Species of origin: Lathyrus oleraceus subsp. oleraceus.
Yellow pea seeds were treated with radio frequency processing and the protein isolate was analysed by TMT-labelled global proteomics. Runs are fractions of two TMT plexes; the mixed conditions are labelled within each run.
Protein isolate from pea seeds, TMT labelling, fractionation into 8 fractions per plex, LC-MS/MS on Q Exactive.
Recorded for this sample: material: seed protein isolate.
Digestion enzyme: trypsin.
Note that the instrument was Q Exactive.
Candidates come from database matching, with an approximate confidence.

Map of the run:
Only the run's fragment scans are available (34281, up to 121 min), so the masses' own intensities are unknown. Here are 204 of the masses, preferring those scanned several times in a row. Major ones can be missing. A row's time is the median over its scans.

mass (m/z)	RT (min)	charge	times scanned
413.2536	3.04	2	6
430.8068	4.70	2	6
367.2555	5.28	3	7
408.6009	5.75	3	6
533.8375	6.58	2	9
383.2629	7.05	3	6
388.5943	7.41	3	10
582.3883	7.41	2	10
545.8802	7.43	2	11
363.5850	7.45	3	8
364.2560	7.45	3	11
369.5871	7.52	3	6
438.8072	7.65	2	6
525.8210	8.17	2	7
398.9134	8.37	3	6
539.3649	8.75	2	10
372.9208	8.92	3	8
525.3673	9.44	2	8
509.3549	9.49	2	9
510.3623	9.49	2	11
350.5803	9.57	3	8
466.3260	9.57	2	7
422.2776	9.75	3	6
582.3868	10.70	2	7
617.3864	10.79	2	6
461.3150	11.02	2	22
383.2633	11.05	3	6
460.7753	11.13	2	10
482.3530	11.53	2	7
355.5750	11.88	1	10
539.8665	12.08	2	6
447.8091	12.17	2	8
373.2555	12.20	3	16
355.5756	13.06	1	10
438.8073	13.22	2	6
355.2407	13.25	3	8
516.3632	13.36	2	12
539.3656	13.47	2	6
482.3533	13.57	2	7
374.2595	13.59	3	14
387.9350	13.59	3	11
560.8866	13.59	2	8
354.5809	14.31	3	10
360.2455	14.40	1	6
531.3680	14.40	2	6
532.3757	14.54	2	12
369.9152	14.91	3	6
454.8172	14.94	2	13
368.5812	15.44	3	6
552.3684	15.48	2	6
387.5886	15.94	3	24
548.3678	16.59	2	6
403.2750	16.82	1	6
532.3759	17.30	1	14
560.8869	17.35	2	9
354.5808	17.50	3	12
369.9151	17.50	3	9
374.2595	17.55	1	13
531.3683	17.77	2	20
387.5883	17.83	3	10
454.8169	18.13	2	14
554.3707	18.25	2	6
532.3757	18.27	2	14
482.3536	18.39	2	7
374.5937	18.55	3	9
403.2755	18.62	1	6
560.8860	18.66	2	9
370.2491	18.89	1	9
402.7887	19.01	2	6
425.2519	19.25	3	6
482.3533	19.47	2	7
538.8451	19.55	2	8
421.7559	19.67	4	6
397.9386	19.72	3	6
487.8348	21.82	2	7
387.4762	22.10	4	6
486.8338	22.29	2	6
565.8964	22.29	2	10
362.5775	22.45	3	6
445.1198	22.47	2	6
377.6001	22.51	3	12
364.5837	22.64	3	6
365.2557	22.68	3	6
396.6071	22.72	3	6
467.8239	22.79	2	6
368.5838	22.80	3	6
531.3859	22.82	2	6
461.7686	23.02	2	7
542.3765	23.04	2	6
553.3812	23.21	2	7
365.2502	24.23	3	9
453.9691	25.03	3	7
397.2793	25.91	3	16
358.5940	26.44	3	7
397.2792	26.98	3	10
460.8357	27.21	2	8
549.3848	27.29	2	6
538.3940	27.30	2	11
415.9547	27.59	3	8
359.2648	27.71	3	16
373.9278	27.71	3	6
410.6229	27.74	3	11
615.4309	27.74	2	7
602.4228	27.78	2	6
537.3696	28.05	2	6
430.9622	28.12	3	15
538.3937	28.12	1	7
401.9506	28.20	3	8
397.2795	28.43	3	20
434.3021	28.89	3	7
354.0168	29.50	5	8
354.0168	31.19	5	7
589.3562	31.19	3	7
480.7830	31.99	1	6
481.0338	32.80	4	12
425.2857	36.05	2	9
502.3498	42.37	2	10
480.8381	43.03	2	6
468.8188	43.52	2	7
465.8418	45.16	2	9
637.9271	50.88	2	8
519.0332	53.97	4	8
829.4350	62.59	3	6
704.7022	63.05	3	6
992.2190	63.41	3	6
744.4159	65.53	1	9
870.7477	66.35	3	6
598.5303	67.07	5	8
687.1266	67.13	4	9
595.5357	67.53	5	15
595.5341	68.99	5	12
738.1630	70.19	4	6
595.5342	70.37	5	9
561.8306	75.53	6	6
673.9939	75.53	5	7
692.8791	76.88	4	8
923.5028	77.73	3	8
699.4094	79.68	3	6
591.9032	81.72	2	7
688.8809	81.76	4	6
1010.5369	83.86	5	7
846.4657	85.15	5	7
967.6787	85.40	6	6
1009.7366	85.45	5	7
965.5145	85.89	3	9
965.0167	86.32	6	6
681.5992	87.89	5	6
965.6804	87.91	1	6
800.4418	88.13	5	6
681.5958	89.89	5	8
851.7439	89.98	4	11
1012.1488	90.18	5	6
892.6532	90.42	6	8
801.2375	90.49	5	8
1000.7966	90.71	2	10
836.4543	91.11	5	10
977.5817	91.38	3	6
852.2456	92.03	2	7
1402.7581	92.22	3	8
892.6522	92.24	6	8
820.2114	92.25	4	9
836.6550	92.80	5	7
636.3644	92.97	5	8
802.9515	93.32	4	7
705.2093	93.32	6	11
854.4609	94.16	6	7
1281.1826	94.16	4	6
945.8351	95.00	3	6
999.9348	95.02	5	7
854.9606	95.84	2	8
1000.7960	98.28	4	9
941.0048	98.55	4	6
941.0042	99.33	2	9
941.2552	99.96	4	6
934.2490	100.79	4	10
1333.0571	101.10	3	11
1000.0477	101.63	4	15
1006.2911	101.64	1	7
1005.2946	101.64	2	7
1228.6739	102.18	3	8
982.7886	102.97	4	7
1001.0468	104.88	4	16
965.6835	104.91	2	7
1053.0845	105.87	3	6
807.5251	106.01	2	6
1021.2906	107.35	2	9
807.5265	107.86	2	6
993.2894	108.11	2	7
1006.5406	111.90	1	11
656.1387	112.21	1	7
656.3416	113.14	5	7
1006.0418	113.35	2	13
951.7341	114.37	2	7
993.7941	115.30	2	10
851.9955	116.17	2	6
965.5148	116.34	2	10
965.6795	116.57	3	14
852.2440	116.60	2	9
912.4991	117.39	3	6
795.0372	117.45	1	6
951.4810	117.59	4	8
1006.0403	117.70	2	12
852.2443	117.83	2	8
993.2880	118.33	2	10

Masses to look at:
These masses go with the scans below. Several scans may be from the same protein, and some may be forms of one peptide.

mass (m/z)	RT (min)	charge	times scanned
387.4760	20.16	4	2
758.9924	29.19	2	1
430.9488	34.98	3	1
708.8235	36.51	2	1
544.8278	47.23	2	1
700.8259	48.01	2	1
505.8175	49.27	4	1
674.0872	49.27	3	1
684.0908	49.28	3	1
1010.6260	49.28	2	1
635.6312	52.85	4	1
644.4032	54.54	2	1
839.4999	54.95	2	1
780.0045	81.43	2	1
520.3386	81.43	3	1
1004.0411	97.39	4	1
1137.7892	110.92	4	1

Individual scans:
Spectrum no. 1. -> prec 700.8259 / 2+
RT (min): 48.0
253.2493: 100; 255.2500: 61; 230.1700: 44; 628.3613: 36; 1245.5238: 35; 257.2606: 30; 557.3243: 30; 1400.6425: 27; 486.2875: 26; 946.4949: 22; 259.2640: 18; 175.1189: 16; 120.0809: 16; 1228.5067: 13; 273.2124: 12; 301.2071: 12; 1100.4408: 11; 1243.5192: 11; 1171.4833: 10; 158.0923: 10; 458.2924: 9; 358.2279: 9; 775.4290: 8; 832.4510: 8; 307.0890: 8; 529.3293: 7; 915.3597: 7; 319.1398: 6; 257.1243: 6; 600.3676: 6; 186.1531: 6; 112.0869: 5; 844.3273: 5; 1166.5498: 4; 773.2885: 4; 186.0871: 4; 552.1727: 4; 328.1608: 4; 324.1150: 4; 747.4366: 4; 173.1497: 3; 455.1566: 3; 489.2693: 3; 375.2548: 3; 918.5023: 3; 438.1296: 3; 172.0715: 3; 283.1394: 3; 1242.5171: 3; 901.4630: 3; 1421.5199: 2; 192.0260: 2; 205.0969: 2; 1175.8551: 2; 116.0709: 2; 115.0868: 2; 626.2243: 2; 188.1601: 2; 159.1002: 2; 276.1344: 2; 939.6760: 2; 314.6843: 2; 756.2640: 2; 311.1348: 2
Assignment: [+229.1629]-AGQAAFGNMC[+45.9877]R
Estimated confidence: good
Source protein: 60S ribosomal protein L4 (KIW84_061902, A0A9D4W4E5)
Fragment assignments:
imm(R-NH3) 112.0869
imm(F) 120.0809
y_1-NH3 158.0923
y_1 175.1189
whole tag 230.1700
internal GQA 257.1243
a_1 273.2124
internal AFG 276.1344
b_1 301.2071
y_2-NH3 307.0890
internal FGN 319.1398
y_2 324.1150
internal GQAA 328.1608
b_2 358.2279
y_3-NH3 438.1296
y_3 455.1566
a_3 458.2924
b_3 486.2875
a_4 529.3293
y_4-NH3 552.1727
b_4 557.3243
a_5 600.3676
y_5 626.2243
b_5 628.3613
a_6 747.4366
y_6-NH3 756.2640
y_6 773.2885
b_6 775.4290
b_7 832.4510
y_7 844.3273
y_8 915.3597
a_8 918.5023
b_8 946.4949
y_10 1100.4408
parent 1400.6425

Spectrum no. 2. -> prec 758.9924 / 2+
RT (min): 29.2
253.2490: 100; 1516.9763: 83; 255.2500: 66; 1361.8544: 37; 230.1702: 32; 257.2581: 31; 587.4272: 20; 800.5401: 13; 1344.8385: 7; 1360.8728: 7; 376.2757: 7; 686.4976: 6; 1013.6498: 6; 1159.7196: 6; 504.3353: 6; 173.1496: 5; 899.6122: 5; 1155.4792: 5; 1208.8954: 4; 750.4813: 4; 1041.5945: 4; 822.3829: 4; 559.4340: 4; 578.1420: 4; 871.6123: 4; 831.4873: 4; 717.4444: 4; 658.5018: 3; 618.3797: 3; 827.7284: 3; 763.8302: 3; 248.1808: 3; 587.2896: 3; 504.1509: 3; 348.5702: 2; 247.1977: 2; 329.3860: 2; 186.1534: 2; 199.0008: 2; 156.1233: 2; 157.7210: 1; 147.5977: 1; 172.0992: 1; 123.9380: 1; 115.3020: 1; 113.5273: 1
Assignment: [+229.1629]-K[+229.1629]VNVNQK[+229.1629]
Estimated confidence: firm
Source protein: 60S ribosomal protein L4 (KIW84_061902, A0A9D4W4E5)
Fragment assignments:
whole tag 230.1702
y_1 376.2757
y_2 504.3353
a_1 559.4340
b_1 587.4272
y_3 618.3797
a_2 658.5018
b_2 686.4976
y_4 717.4444
parent-NH3^2+ 750.4813
b_3 800.5401
y_5 831.4873
a_4 871.6123
b_4 899.6122
b_5 1013.6498
parent 1516.9763

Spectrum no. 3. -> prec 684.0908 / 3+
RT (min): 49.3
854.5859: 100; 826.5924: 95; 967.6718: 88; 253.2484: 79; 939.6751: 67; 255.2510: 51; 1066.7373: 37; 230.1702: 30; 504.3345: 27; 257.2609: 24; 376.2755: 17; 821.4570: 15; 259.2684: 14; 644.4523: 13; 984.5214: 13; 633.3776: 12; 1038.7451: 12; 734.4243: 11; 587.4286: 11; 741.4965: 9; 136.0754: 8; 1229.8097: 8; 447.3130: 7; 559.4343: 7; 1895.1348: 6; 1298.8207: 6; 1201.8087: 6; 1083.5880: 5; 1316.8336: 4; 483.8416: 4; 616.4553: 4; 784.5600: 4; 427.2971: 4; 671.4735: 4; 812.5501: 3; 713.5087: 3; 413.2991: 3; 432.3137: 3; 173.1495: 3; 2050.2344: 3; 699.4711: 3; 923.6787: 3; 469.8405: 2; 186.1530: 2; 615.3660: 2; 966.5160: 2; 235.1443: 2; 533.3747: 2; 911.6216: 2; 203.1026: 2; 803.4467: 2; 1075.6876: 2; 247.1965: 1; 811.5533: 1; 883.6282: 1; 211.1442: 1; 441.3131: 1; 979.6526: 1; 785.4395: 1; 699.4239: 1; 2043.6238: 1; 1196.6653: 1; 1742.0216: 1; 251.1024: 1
Assignment: [+229.1629]-K[+229.1629]GPLIVYSTEGAK[+229.1629]
Estimated confidence: firm
Source protein: a variant or close relative of 60S ribosomal protein L4 (KIW84_061902, A0A9D4W4E5)
Fragment assignments:
imm(Y) 136.0754
internal PL 211.1442
whole tag 230.1702
internal YS 251.1024
y_1 376.2755
y_2 447.3130
y_3 504.3345
a_1 559.4343
b_1 587.4286
y_4-H2O 615.3660
a_2 616.4553
y_4 633.3776
b_2 644.4523
a_3 713.5087
y_5 734.4243
b_3 741.4965
y_6-H2O 803.4467
y_6 821.4570
a_4 826.5924
b_4 854.5859
a_5 939.6751
y_7-H2O 966.5160
b_5 967.6718
y_7 984.5214
a_6 1038.7451
b_6 1066.7373
y_8 1083.5880
y_9 1196.6653
a_7 1201.8087
b_7 1229.8097
b_8-H2O 1298.8207
b_8 1316.8336

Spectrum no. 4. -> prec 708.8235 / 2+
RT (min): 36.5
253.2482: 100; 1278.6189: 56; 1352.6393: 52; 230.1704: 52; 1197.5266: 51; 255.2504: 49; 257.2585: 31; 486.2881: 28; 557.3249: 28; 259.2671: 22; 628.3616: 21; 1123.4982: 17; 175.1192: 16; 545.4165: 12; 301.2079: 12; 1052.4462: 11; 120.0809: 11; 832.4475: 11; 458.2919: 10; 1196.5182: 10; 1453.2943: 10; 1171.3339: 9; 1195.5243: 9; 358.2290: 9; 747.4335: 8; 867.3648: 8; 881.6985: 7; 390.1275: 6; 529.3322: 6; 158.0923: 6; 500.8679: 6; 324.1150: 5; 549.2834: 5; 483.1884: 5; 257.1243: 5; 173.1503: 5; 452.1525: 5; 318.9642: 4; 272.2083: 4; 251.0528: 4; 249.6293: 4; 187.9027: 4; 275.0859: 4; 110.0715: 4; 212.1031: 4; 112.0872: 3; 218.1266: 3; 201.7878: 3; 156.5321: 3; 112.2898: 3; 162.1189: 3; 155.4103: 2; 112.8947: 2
Relative to scan 1, the neutral mass is about 16.00 Da heavier. The peaks in common include scan 1's b_1, b_2, b_3, b_4, b_5, b_7, y_1 and y_2.
Assignment: [+229.1629]-AGQAAFGNM[+15.9949]C[+45.9877]R
Estimated confidence: good
Source protein: 60S ribosomal protein L4 (KIW84_061902, A0A9D4W4E5)
Fragment assignments:
imm(R-NH3) 112.0872
imm(F) 120.0809
y_1-NH3 158.0923
y_1 175.1192
whole tag 230.1704
internal GQA 257.1243
b_1 301.2079
y_2 324.1150
b_2 358.2290
a_3 458.2919
b_3 486.2881
a_4 529.3322
b_4 557.3249
b_5 628.3616
b_7 832.4475
y_8-CH4SO 867.3648
y_10-CH4SO 1052.4462

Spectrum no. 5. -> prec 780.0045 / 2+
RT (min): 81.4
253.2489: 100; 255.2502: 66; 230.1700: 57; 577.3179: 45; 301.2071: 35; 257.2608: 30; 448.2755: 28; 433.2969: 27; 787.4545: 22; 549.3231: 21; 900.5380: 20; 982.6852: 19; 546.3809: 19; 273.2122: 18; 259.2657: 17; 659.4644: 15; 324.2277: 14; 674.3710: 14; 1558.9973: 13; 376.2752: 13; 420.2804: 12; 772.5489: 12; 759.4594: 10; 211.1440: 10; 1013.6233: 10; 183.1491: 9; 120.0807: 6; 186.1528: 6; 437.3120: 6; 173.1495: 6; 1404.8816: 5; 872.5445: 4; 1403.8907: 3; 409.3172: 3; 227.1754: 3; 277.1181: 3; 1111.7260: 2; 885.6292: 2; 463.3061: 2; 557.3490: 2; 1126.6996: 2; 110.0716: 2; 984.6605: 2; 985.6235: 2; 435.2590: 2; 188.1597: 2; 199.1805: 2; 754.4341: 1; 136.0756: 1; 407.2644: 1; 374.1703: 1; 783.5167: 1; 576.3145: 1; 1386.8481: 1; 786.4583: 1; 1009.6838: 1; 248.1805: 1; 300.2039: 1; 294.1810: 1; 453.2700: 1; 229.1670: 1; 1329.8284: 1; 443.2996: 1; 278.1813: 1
Assignment: [+229.1629]-AFEPILLLGK[+229.1629]
Estimated confidence: firm
Source protein: 40S ribosomal protein S16 (KIW84_010238, A0A9D4YMT2)
Fragment assignments:
imm(F) 120.0807
internal PI-CO 183.1491
internal IL-CO 199.1805
internal PI 211.1440
internal IL 227.1754
whole tag 230.1700
a_1 273.2122
internal FE 277.1181
b_1 301.2071
internal PIL 324.2277
internal FEP 374.1703
y_1 376.2752
a_2 420.2804
y_2 433.2969
internal PILL 437.3120
b_2 448.2755
internal EPIL 453.2700
y_3 546.3809
a_3 549.3231
b_3 577.3179
y_4 659.4644
b_4 674.3710
a_5 759.4594
y_5 772.5489
b_5 787.4545
a_6 872.5445
y_6 885.6292
b_6 900.5380
y_7 982.6852
a_7 985.6235
b_7 1013.6233
y_8 1111.7260
b_8 1126.6996
parent 1558.9973

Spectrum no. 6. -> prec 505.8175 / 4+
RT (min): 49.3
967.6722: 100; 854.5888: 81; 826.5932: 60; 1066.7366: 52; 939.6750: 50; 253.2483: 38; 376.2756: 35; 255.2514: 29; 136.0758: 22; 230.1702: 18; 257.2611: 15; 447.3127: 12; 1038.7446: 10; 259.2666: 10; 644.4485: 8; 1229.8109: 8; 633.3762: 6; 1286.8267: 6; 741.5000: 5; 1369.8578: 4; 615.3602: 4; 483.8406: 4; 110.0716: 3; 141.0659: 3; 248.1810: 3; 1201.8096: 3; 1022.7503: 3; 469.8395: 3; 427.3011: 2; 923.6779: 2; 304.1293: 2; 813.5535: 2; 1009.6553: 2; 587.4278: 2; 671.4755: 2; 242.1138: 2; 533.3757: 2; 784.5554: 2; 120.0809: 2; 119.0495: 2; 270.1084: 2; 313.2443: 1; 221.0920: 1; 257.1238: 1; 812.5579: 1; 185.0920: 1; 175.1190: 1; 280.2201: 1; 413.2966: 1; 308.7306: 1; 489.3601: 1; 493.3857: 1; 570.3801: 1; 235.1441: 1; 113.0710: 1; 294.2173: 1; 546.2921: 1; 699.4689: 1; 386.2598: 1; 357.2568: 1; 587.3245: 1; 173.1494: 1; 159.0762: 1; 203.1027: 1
Assignment: [+229.1629]-K[+229.1629]GPLIVYGTEGAK[+229.1629]
Estimated confidence: firm
Source protein: 60S ribosomal protein L4 (KIW84_061902, A0A9D4W4E5)
Fragment assignments:
imm(Y) 136.0758
internal GT-H2O 141.0659
internal GT 159.0762
internal YG 221.0920
whole tag 230.1702
b_1^2+ 294.2173
y_1 376.2756
y_2 447.3127
b_1 587.4278
y_4-H2O 615.3602
y_4 633.3762
b_2 644.4485
b_3 741.5000
a_4 826.5932
b_4 854.5888
a_5 939.6750
b_5 967.6722
a_6 1038.7446
b_6 1066.7366
a_7 1201.8096
b_7 1229.8109
b_8 1286.8267
b_9-H2O 1369.8578

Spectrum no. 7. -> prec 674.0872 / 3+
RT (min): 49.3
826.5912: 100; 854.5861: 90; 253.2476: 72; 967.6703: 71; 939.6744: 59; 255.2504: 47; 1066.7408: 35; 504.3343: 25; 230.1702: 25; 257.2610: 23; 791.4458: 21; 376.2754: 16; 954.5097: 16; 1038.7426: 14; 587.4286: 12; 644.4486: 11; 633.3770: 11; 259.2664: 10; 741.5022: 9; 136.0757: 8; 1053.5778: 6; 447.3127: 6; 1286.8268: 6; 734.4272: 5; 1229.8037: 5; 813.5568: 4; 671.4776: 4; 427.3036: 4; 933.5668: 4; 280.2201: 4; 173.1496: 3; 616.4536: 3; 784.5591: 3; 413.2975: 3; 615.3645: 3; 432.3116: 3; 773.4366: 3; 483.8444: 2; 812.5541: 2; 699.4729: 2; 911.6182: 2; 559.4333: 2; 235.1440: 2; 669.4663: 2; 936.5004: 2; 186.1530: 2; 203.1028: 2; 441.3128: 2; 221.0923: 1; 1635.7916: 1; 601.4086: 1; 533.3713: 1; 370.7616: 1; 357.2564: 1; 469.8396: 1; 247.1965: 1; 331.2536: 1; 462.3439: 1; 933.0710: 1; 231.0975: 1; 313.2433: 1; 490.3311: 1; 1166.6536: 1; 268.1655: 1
Same neutral mass as scan 6, in a different charge state and at about the same time. The peaks in common include scan 6's b_4, b_5, b_6, b_7, b_8, y_1, y_2 and y_4.
Assignment: [+229.1629]-K[+229.1629]GPLIVYGTEGAK[+229.1629]
Estimated confidence: firm
Source protein: 60S ribosomal protein L4 (KIW84_061902, A0A9D4W4E5)
Fragment assignments:
imm(Y) 136.0757
internal TE-CO 203.1028
internal YG 221.0923
whole tag 230.1702
internal TE 231.0975
internal GPL 268.1655
y_1 376.2754
y_2 447.3127
y_3 504.3343
a_1 559.4333
b_1 587.4286
y_4-H2O 615.3645
a_2 616.4536
y_4 633.3770
b_2 644.4486
y_5 734.4272
b_3 741.5022
y_6-H2O 773.4366
y_6 791.4458
a_4 826.5912
b_4 854.5861
y_7-H2O 936.5004
a_5 939.6744
y_7 954.5097
b_5 967.6703
a_6 1038.7426
y_8 1053.5778
b_6 1066.7408
y_9 1166.6536
b_7 1229.8037
b_8 1286.8268

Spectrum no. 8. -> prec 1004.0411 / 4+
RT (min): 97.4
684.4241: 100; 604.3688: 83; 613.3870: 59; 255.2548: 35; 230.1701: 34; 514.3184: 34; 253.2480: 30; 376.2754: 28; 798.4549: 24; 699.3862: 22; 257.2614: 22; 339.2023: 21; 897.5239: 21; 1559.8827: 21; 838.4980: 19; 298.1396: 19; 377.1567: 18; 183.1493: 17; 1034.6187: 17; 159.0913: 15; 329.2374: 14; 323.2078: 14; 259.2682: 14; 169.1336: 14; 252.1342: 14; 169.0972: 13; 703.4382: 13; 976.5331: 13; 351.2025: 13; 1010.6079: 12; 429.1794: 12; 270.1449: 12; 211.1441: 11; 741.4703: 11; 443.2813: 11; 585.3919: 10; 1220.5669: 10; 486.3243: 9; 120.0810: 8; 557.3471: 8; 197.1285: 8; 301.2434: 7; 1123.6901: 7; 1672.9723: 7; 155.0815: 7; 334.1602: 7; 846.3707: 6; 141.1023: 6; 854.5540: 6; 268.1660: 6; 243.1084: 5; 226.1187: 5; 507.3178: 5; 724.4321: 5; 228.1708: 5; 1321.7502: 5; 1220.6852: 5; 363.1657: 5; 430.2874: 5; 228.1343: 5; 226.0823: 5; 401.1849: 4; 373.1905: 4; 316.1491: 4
Assignment: [+229.1629]-LSPGDVVIIPAGHPVAITASSNLNLLAFGINAENNER
Estimated confidence: tentative
Source protein: Cvc protein (cvc, B0BCJ6, Lathyrus oleraceus), if the peptide is right
Fragment assignments:
imm(F) 120.0810
whole tag 230.1701
b_2 430.2874
b_5 699.3862
b_6 798.4549
y_7 846.3707
b_7 897.5239
b_8 1010.6079
b_9 1123.6901

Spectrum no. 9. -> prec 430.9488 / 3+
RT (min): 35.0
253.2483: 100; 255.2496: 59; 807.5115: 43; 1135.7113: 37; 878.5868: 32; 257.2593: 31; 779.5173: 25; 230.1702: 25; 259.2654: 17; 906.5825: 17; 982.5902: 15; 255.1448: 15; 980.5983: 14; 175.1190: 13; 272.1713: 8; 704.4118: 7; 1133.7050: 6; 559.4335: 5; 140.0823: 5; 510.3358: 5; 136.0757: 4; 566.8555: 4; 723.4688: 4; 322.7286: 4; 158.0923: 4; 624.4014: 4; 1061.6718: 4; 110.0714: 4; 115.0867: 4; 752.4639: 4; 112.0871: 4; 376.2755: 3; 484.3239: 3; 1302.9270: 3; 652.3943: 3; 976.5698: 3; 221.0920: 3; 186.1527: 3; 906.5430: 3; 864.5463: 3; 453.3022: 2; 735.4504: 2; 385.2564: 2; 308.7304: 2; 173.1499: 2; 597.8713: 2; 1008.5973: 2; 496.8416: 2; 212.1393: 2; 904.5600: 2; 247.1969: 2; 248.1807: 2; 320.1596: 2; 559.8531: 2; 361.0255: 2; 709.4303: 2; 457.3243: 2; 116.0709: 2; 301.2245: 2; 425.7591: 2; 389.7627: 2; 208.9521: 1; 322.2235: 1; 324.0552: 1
Assignment: [+229.1629]-K[+229.1629]GYVLPR
Estimated confidence: firm
Source protein: 60S ribosomal protein L4 (KIW84_061902, A0A9D4W4E5)
Fragment assignments:
imm(R-NH3) 112.0871
imm(Y) 136.0757
y_1-NH3 158.0923
y_1 175.1190
whole tag 230.1702
y_2-NH3 255.1448
y_2 272.1713
internal GYV 320.1596
b_2^2+ 322.7286
y_3 385.2564
y_4 484.3239
b_5^2+ 510.3358
a_1 559.4335
y_6 704.4118
a_3 779.5173
b_3 807.5115
a_4 878.5868
b_4 906.5825

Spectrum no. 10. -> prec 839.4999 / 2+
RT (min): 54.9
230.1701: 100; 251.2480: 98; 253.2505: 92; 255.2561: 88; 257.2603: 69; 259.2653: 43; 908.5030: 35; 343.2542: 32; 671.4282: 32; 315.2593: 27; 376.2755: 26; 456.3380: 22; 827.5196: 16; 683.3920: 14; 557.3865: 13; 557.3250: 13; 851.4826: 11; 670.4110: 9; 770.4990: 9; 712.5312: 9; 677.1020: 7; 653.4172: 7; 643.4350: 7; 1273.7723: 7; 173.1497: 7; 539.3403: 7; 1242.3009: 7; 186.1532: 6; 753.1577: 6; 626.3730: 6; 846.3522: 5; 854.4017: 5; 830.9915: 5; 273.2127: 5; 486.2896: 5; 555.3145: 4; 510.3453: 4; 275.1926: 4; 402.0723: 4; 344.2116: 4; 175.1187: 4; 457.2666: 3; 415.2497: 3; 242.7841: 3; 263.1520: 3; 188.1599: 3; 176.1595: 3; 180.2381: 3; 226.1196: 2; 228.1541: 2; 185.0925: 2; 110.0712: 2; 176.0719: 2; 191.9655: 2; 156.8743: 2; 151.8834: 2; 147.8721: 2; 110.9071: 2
Assignment: [+229.1629]-ILTNVGPAGSYK[+229.1629]
Estimated confidence: firm
Source protein: Subtilisin-like protease SBT1.7 (KIW84_042552, A0A9D4XD04)
Fragment assignments:
internal GPA 226.1196
whole tag 230.1701
a_1 315.2593
b_1 343.2542
y_1 376.2755
b_2 456.3380
y_2 539.3403
b_3 557.3865
y_3 626.3730
a_4 643.4350
b_4-H2O 653.4172
b_4 671.4282
y_4 683.3920
b_5 770.4990
b_6 827.5196
parent-NH3^2+ 830.9915
y_6 851.4826
y_7 908.5030

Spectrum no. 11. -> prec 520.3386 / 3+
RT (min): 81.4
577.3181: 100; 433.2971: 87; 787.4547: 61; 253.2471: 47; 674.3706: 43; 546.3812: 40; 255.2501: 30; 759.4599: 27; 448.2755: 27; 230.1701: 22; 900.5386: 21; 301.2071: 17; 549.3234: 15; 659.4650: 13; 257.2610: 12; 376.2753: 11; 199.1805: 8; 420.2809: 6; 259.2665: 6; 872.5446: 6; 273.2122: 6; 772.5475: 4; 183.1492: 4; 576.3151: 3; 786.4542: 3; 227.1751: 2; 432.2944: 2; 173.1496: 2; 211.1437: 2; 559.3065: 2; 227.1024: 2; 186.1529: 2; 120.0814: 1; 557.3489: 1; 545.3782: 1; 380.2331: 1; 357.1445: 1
Same neutral mass as scan 5, in a different charge state and at about the same time. Shared peaks include that scan's b_4, b_5, b_6, y_1, y_2, y_3, y_4 and y_5.
Assignment: [+229.1629]-AFEPILLLGK[+229.1629]
Estimated confidence: firm
Source protein: 40S ribosomal protein S16 (KIW84_010238, A0A9D4YMT2)
Fragment assignments:
imm(F) 120.0814
internal PI-CO 183.1492
internal IL-CO 199.1805
internal PI 211.1437
internal EP 227.1024
internal IL 227.1751
whole tag 230.1701
a_1 273.2122
b_1 301.2071
y_1 376.2753
a_2 420.2809
y_2 433.2971
b_2 448.2755
y_3 546.3812
a_3 549.3234
b_3-H2O 559.3065
b_3 577.3181
y_4 659.4650
b_4 674.3706
a_5 759.4599
y_5 772.5475
b_5 787.4547
a_6 872.5446
b_6 900.5386

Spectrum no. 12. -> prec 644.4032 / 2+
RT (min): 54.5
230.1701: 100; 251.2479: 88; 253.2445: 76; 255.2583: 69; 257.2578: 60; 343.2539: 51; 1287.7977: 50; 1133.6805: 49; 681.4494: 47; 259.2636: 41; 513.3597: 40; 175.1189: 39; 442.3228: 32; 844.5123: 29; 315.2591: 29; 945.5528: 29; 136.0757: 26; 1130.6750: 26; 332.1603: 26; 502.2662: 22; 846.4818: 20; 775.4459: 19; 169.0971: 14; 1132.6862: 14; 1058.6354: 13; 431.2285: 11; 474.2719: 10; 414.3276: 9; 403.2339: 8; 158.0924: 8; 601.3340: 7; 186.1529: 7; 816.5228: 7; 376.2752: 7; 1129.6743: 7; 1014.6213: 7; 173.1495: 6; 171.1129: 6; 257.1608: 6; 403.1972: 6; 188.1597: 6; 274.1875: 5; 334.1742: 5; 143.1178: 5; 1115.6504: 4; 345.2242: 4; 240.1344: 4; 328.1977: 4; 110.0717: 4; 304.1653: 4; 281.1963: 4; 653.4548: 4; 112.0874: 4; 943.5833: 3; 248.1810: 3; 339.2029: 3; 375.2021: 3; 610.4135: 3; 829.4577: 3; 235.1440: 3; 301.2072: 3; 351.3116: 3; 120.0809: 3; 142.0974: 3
Assignment: [+229.1629]-LVAPAYVAVR
Estimated confidence: firm
Source protein: Peptidase A1 domain-containing protein (KIW84_056155, A0A9D5AGK5)
Fragment assignments:
imm(R-NH3) 112.0874
imm(Y) 136.0757
y_1-NH3 158.0924
y_1 175.1189
whole tag 230.1701
internal APA 240.1344
y_2-NH3 257.1608
y_2 274.1875
a_1 315.2591
y_3-NH3 328.1977
internal PAY 332.1603
internal AYV 334.1742
internal VAPA 339.2029
b_1 343.2539
y_3 345.2242
internal APAY 403.1972
a_2 414.3276
internal PAYV 431.2285
b_2 442.3228
internal PAYVA 502.2662
b_3 513.3597
internal PAYVAV 601.3340
b_4 610.4135
a_5 653.4548
b_5 681.4494
y_7 775.4459
a_6 816.5228
y_8-NH3 829.4577
b_6 844.5123
y_8 846.4818
b_7 943.5833
y_9 945.5528
b_8 1014.6213
parent 1287.7977

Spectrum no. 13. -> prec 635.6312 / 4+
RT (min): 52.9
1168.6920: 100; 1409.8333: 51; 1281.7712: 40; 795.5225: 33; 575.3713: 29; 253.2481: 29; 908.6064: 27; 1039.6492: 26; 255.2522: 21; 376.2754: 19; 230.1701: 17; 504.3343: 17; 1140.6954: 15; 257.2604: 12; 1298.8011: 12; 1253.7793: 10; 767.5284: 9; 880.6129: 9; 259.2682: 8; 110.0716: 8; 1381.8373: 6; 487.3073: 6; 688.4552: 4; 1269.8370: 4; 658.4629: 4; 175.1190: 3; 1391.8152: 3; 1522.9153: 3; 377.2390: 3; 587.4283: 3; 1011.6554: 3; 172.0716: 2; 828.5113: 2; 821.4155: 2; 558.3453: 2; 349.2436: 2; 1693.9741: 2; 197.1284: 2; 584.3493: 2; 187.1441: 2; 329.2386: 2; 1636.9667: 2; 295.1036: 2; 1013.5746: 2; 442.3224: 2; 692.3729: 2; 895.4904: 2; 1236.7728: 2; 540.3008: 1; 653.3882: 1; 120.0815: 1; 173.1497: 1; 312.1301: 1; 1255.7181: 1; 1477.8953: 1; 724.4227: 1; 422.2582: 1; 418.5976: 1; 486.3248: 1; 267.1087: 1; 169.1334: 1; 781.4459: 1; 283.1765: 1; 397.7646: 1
Assignment: [+229.1629]-K[+229.1629]AHIMEIQINGGTIAQK[+229.1629]
Estimated confidence: firm
Source protein: 60S ribosomal protein L3 (KIW84_065169, A0A9D4WFY5)
Fragment assignments:
imm(H) 110.0716
internal NG 172.0716
whole tag 230.1701
y_1 376.2754
y_2-H2O 486.3248
y_2-NH3 487.3073
y_2 504.3343
y_3-NH3 558.3453
y_3 575.3713
b_1 587.4283
b_2 658.4629
y_4 688.4552
a_3 767.5284
b_3 795.5225
y_6-H2O 828.5113
a_4 880.6129
b_4 908.6064
a_5 1011.6554
b_5 1039.6492
a_6 1140.6954
b_6 1168.6920
a_7 1253.7793
b_7 1281.7712
a_8 1381.8373
b_8-H2O 1391.8152
b_8 1409.8333
b_9 1522.9153
b_10 1636.9667
b_11 1693.9741

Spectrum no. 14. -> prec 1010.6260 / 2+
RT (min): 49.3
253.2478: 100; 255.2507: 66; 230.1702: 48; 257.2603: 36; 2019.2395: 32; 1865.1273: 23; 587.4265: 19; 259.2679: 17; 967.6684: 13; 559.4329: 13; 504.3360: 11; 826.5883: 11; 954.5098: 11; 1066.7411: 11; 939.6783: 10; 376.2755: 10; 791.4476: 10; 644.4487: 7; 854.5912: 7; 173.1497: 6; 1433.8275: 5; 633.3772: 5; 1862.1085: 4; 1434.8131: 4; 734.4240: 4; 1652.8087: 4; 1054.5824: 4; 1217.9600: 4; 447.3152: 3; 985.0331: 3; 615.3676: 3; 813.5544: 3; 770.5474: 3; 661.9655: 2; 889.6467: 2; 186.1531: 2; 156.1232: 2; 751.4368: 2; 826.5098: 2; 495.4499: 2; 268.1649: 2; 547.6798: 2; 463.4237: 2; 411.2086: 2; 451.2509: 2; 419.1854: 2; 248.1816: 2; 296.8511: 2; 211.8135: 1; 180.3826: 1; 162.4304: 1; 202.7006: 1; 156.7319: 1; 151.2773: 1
The same neutral mass as scan 7, in a different charge state and at about the same time. Recurring here: that scan's b_6, y_1, y_2, y_3, y_4, y_5, y_6 and y_7.
Assignment: [+229.1629]-K[+229.1629]GPLIVYGTEGAK[+229.1629]
Estimated confidence: firm
Source protein: 60S ribosomal protein L4 (KIW84_061902, A0A9D4W4E5)
Fragment assignments:
whole tag 230.1702
internal GPL 268.1649
y_1 376.2755
y_2 447.3152
y_3 504.3360
a_1 559.4329
b_1 587.4265
y_4-H2O 615.3676
y_4 633.3772
b_2 644.4487
y_5 734.4240
y_6 791.4476
a_4 826.5883
b_4 854.5912
a_5 939.6783
y_7 954.5098
b_5 967.6684
b_6 1066.7411
y_12 1433.8275

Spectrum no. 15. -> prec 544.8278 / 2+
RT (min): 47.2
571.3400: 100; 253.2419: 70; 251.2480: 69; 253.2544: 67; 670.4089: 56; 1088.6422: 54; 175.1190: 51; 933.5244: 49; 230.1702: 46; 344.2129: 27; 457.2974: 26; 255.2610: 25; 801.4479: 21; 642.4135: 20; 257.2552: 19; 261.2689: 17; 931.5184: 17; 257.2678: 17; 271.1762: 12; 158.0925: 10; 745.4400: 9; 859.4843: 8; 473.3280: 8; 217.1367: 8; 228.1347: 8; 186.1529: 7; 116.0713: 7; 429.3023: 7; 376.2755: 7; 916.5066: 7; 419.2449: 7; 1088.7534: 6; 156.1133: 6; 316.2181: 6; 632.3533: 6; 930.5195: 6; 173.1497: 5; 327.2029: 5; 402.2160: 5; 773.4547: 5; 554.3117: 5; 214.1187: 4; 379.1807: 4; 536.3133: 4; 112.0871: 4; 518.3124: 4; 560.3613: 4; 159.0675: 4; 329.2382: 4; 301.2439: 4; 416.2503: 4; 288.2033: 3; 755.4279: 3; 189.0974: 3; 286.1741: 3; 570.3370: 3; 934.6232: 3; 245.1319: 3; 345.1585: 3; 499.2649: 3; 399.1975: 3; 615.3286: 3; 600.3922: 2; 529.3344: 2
Assignment: [+229.1629]-NLNVMLR
Estimated confidence: firm
Source protein: 60S ribosomal protein L4 (KIW84_061902, A0A9D4W4E5)
Fragment assignments:
imm(R-NH3) 112.0871
y_1-NH3 158.0925
y_1 175.1190
whole tag 230.1702
y_2-NH3 271.1762
y_2 288.2033
a_1 316.2181
internal LNV 327.2029
b_1 344.2129
internal NVM 345.1585
y_3-NH3 402.2160
y_3 419.2449
a_2 429.3023
b_2 457.2974
y_4 518.3124
parent-NH3^2+ 536.3133
b_3-NH3 554.3117
b_3 571.3400
y_5-NH3 615.3286
y_5 632.3533
a_4 642.4135
b_4 670.4089
y_6 745.4400
a_5 773.4547
b_5 801.4479
parent 1088.6422

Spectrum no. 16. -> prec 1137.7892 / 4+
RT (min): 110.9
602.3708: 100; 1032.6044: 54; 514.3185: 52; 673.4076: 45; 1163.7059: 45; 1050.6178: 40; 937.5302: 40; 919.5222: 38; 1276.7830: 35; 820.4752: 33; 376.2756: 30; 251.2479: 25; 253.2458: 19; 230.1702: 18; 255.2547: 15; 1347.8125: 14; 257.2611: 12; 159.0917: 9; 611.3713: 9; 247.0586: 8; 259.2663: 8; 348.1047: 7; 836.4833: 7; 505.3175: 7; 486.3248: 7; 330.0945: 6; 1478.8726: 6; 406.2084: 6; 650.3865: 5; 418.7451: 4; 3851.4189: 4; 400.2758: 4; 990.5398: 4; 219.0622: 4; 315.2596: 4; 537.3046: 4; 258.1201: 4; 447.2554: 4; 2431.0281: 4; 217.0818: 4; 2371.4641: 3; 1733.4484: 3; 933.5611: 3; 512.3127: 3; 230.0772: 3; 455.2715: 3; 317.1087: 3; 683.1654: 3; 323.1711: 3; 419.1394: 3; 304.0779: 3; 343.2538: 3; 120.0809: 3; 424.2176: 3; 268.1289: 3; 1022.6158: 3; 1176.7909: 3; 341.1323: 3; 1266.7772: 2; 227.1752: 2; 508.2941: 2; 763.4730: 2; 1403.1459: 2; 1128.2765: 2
Assignment: [+229.1629]-IGNPPQTLLLAMDTSNDAAWIPC[+45.9877]TAC[+45.9877]DGC[+45.9877]SSTLFAPEK[+229.1629]
Estimated confidence: good
Source protein: Peptidase A1 domain-containing protein (KIW84_056155, A0A9D5AGK5)
Fragment assignments:
imm(F) 120.0809
imm(W) 159.0917
internal DT 217.0818
internal PC[+45.9877]-CO 219.0622
internal LL 227.1752
internal ND 230.0772
whole tag 230.1702
internal PC[+45.9877] 247.0586
a_1 315.2596
internal SND 317.1087
internal PPQ 323.1711
internal PC[+45.9877]T-H2O 330.0945
b_1 343.2538
internal PC[+45.9877]T 348.1047
y_1 376.2756
b_2 400.2758
internal PC[+45.9877]TA 419.1394
internal PPQT 424.2176
a_3 486.3248
y_2 505.3175
b_3 514.3185
internal PPQTL 537.3046
y_3 602.3708
b_4 611.3713
internal PPQTLL 650.3865
y_4 673.4076
internal PC[+45.9877]TAC[+45.9877]D 683.1654
y_5 820.4752
b_6 836.4833
b_7-H2O 919.5222
y_6 933.5611
b_7 937.5302
a_8 1022.6158
b_8-H2O 1032.6044
b_8 1050.6178
b_9 1163.7059
b_10 1276.7830
b_11 1347.8125
b_12 1478.8726

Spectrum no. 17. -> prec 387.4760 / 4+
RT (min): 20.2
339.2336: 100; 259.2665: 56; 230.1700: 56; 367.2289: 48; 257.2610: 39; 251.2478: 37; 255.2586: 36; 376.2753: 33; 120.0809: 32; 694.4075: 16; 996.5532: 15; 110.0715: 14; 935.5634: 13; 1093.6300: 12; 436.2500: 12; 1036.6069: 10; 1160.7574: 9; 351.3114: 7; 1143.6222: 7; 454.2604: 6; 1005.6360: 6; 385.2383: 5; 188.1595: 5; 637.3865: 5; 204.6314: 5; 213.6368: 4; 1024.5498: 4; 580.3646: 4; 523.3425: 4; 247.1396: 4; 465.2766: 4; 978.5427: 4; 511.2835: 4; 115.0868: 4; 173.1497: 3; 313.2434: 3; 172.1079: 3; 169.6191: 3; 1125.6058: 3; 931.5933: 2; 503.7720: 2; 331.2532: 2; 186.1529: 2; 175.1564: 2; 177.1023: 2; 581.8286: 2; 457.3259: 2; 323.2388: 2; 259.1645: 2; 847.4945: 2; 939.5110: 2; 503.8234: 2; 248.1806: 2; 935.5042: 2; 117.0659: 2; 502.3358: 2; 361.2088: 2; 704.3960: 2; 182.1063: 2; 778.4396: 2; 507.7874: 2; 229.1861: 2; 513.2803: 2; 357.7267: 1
Assignment: no peptide assigned

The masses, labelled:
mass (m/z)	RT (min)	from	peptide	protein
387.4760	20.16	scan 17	unknown	-
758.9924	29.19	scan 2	[+229.1629]-K[+229.1629]VNVNQK[+229.1629]	60S ribosomal protein L4 (A0A9D4W4E5)
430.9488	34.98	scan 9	[+229.1629]-K[+229.1629]GYVLPR	60S ribosomal protein L4 (A0A9D4W4E5)
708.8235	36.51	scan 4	[+229.1629]-AGQAAFGNM[+15.9949]C[+45.9877]R	60S ribosomal protein L4 (A0A9D4W4E5)
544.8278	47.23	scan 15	[+229.1629]-NLNVMLR	60S ribosomal protein L4 (A0A9D4W4E5)
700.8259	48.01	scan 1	[+229.1629]-AGQAAFGNMC[+45.9877]R	60S ribosomal protein L4 (A0A9D4W4E5)
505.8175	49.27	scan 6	[+229.1629]-K[+229.1629]GPLIVYGTEGAK[+229.1629]	60S ribosomal protein L4 (A0A9D4W4E5)
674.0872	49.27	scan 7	[+229.1629]-K[+229.1629]GPLIVYGTEGAK[+229.1629]	60S ribosomal protein L4 (A0A9D4W4E5)
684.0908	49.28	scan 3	[+229.1629]-K[+229.1629]GPLIVYSTEGAK[+229.1629]	a variant or close relative of 60S ribosomal protein L4 (A0A9D4W4E5)
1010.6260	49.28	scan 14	[+229.1629]-K[+229.1629]GPLIVYGTEGAK[+229.1629]	60S ribosomal protein L4 (A0A9D4W4E5)
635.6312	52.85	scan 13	[+229.1629]-K[+229.1629]AHIMEIQINGGTIAQK[+229.1629]	60S ribosomal protein L3 (A0A9D4WFY5)
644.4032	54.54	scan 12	[+229.1629]-LVAPAYVAVR	Peptidase A1 domain-containing protein (A0A9D5AGK5)
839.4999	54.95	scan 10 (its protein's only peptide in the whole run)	[+229.1629]-ILTNVGPAGSYK[+229.1629]	Subtilisin-like protease SBT1.7 (A0A9D4XD04) (rests on one peptide)
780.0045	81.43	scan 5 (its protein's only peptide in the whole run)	[+229.1629]-AFEPILLLGK[+229.1629]	40S ribosomal protein S16 (A0A9D4YMT2) (rests on one peptide)
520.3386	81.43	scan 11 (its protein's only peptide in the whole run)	[+229.1629]-AFEPILLLGK[+229.1629]	40S ribosomal protein S16 (A0A9D4YMT2) (rests on one peptide)
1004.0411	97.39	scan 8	[+229.1629]-LSPGDVVIIPAGHPVAITASSNLNLLAFGINAENNER (uncertain)	cvc, if the peptide is right
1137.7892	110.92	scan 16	[+229.1629]-IGNPPQTLLLAMDTSNDAAWIPC[+45.9877]TAC[+45.9877]DGC[+45.9877]SSTLFAPEK[+229.1629]	Peptidase A1 domain-containing protein (A0A9D5AGK5)

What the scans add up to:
- Scans 1, 2, 3, 4, 6, 7, 9, 14 and 15: 6 peptides of 60S ribosomal protein L4 (KIW84_061902, A0A9D4W4E5) or of its close relatives.
- Scans 12 and 16: 2 peptides of Peptidase A1 domain-containing protein (KIW84_056155, A0A9D5AGK5). These scans cover residues 101-138 and 319-328 of its 431 residues.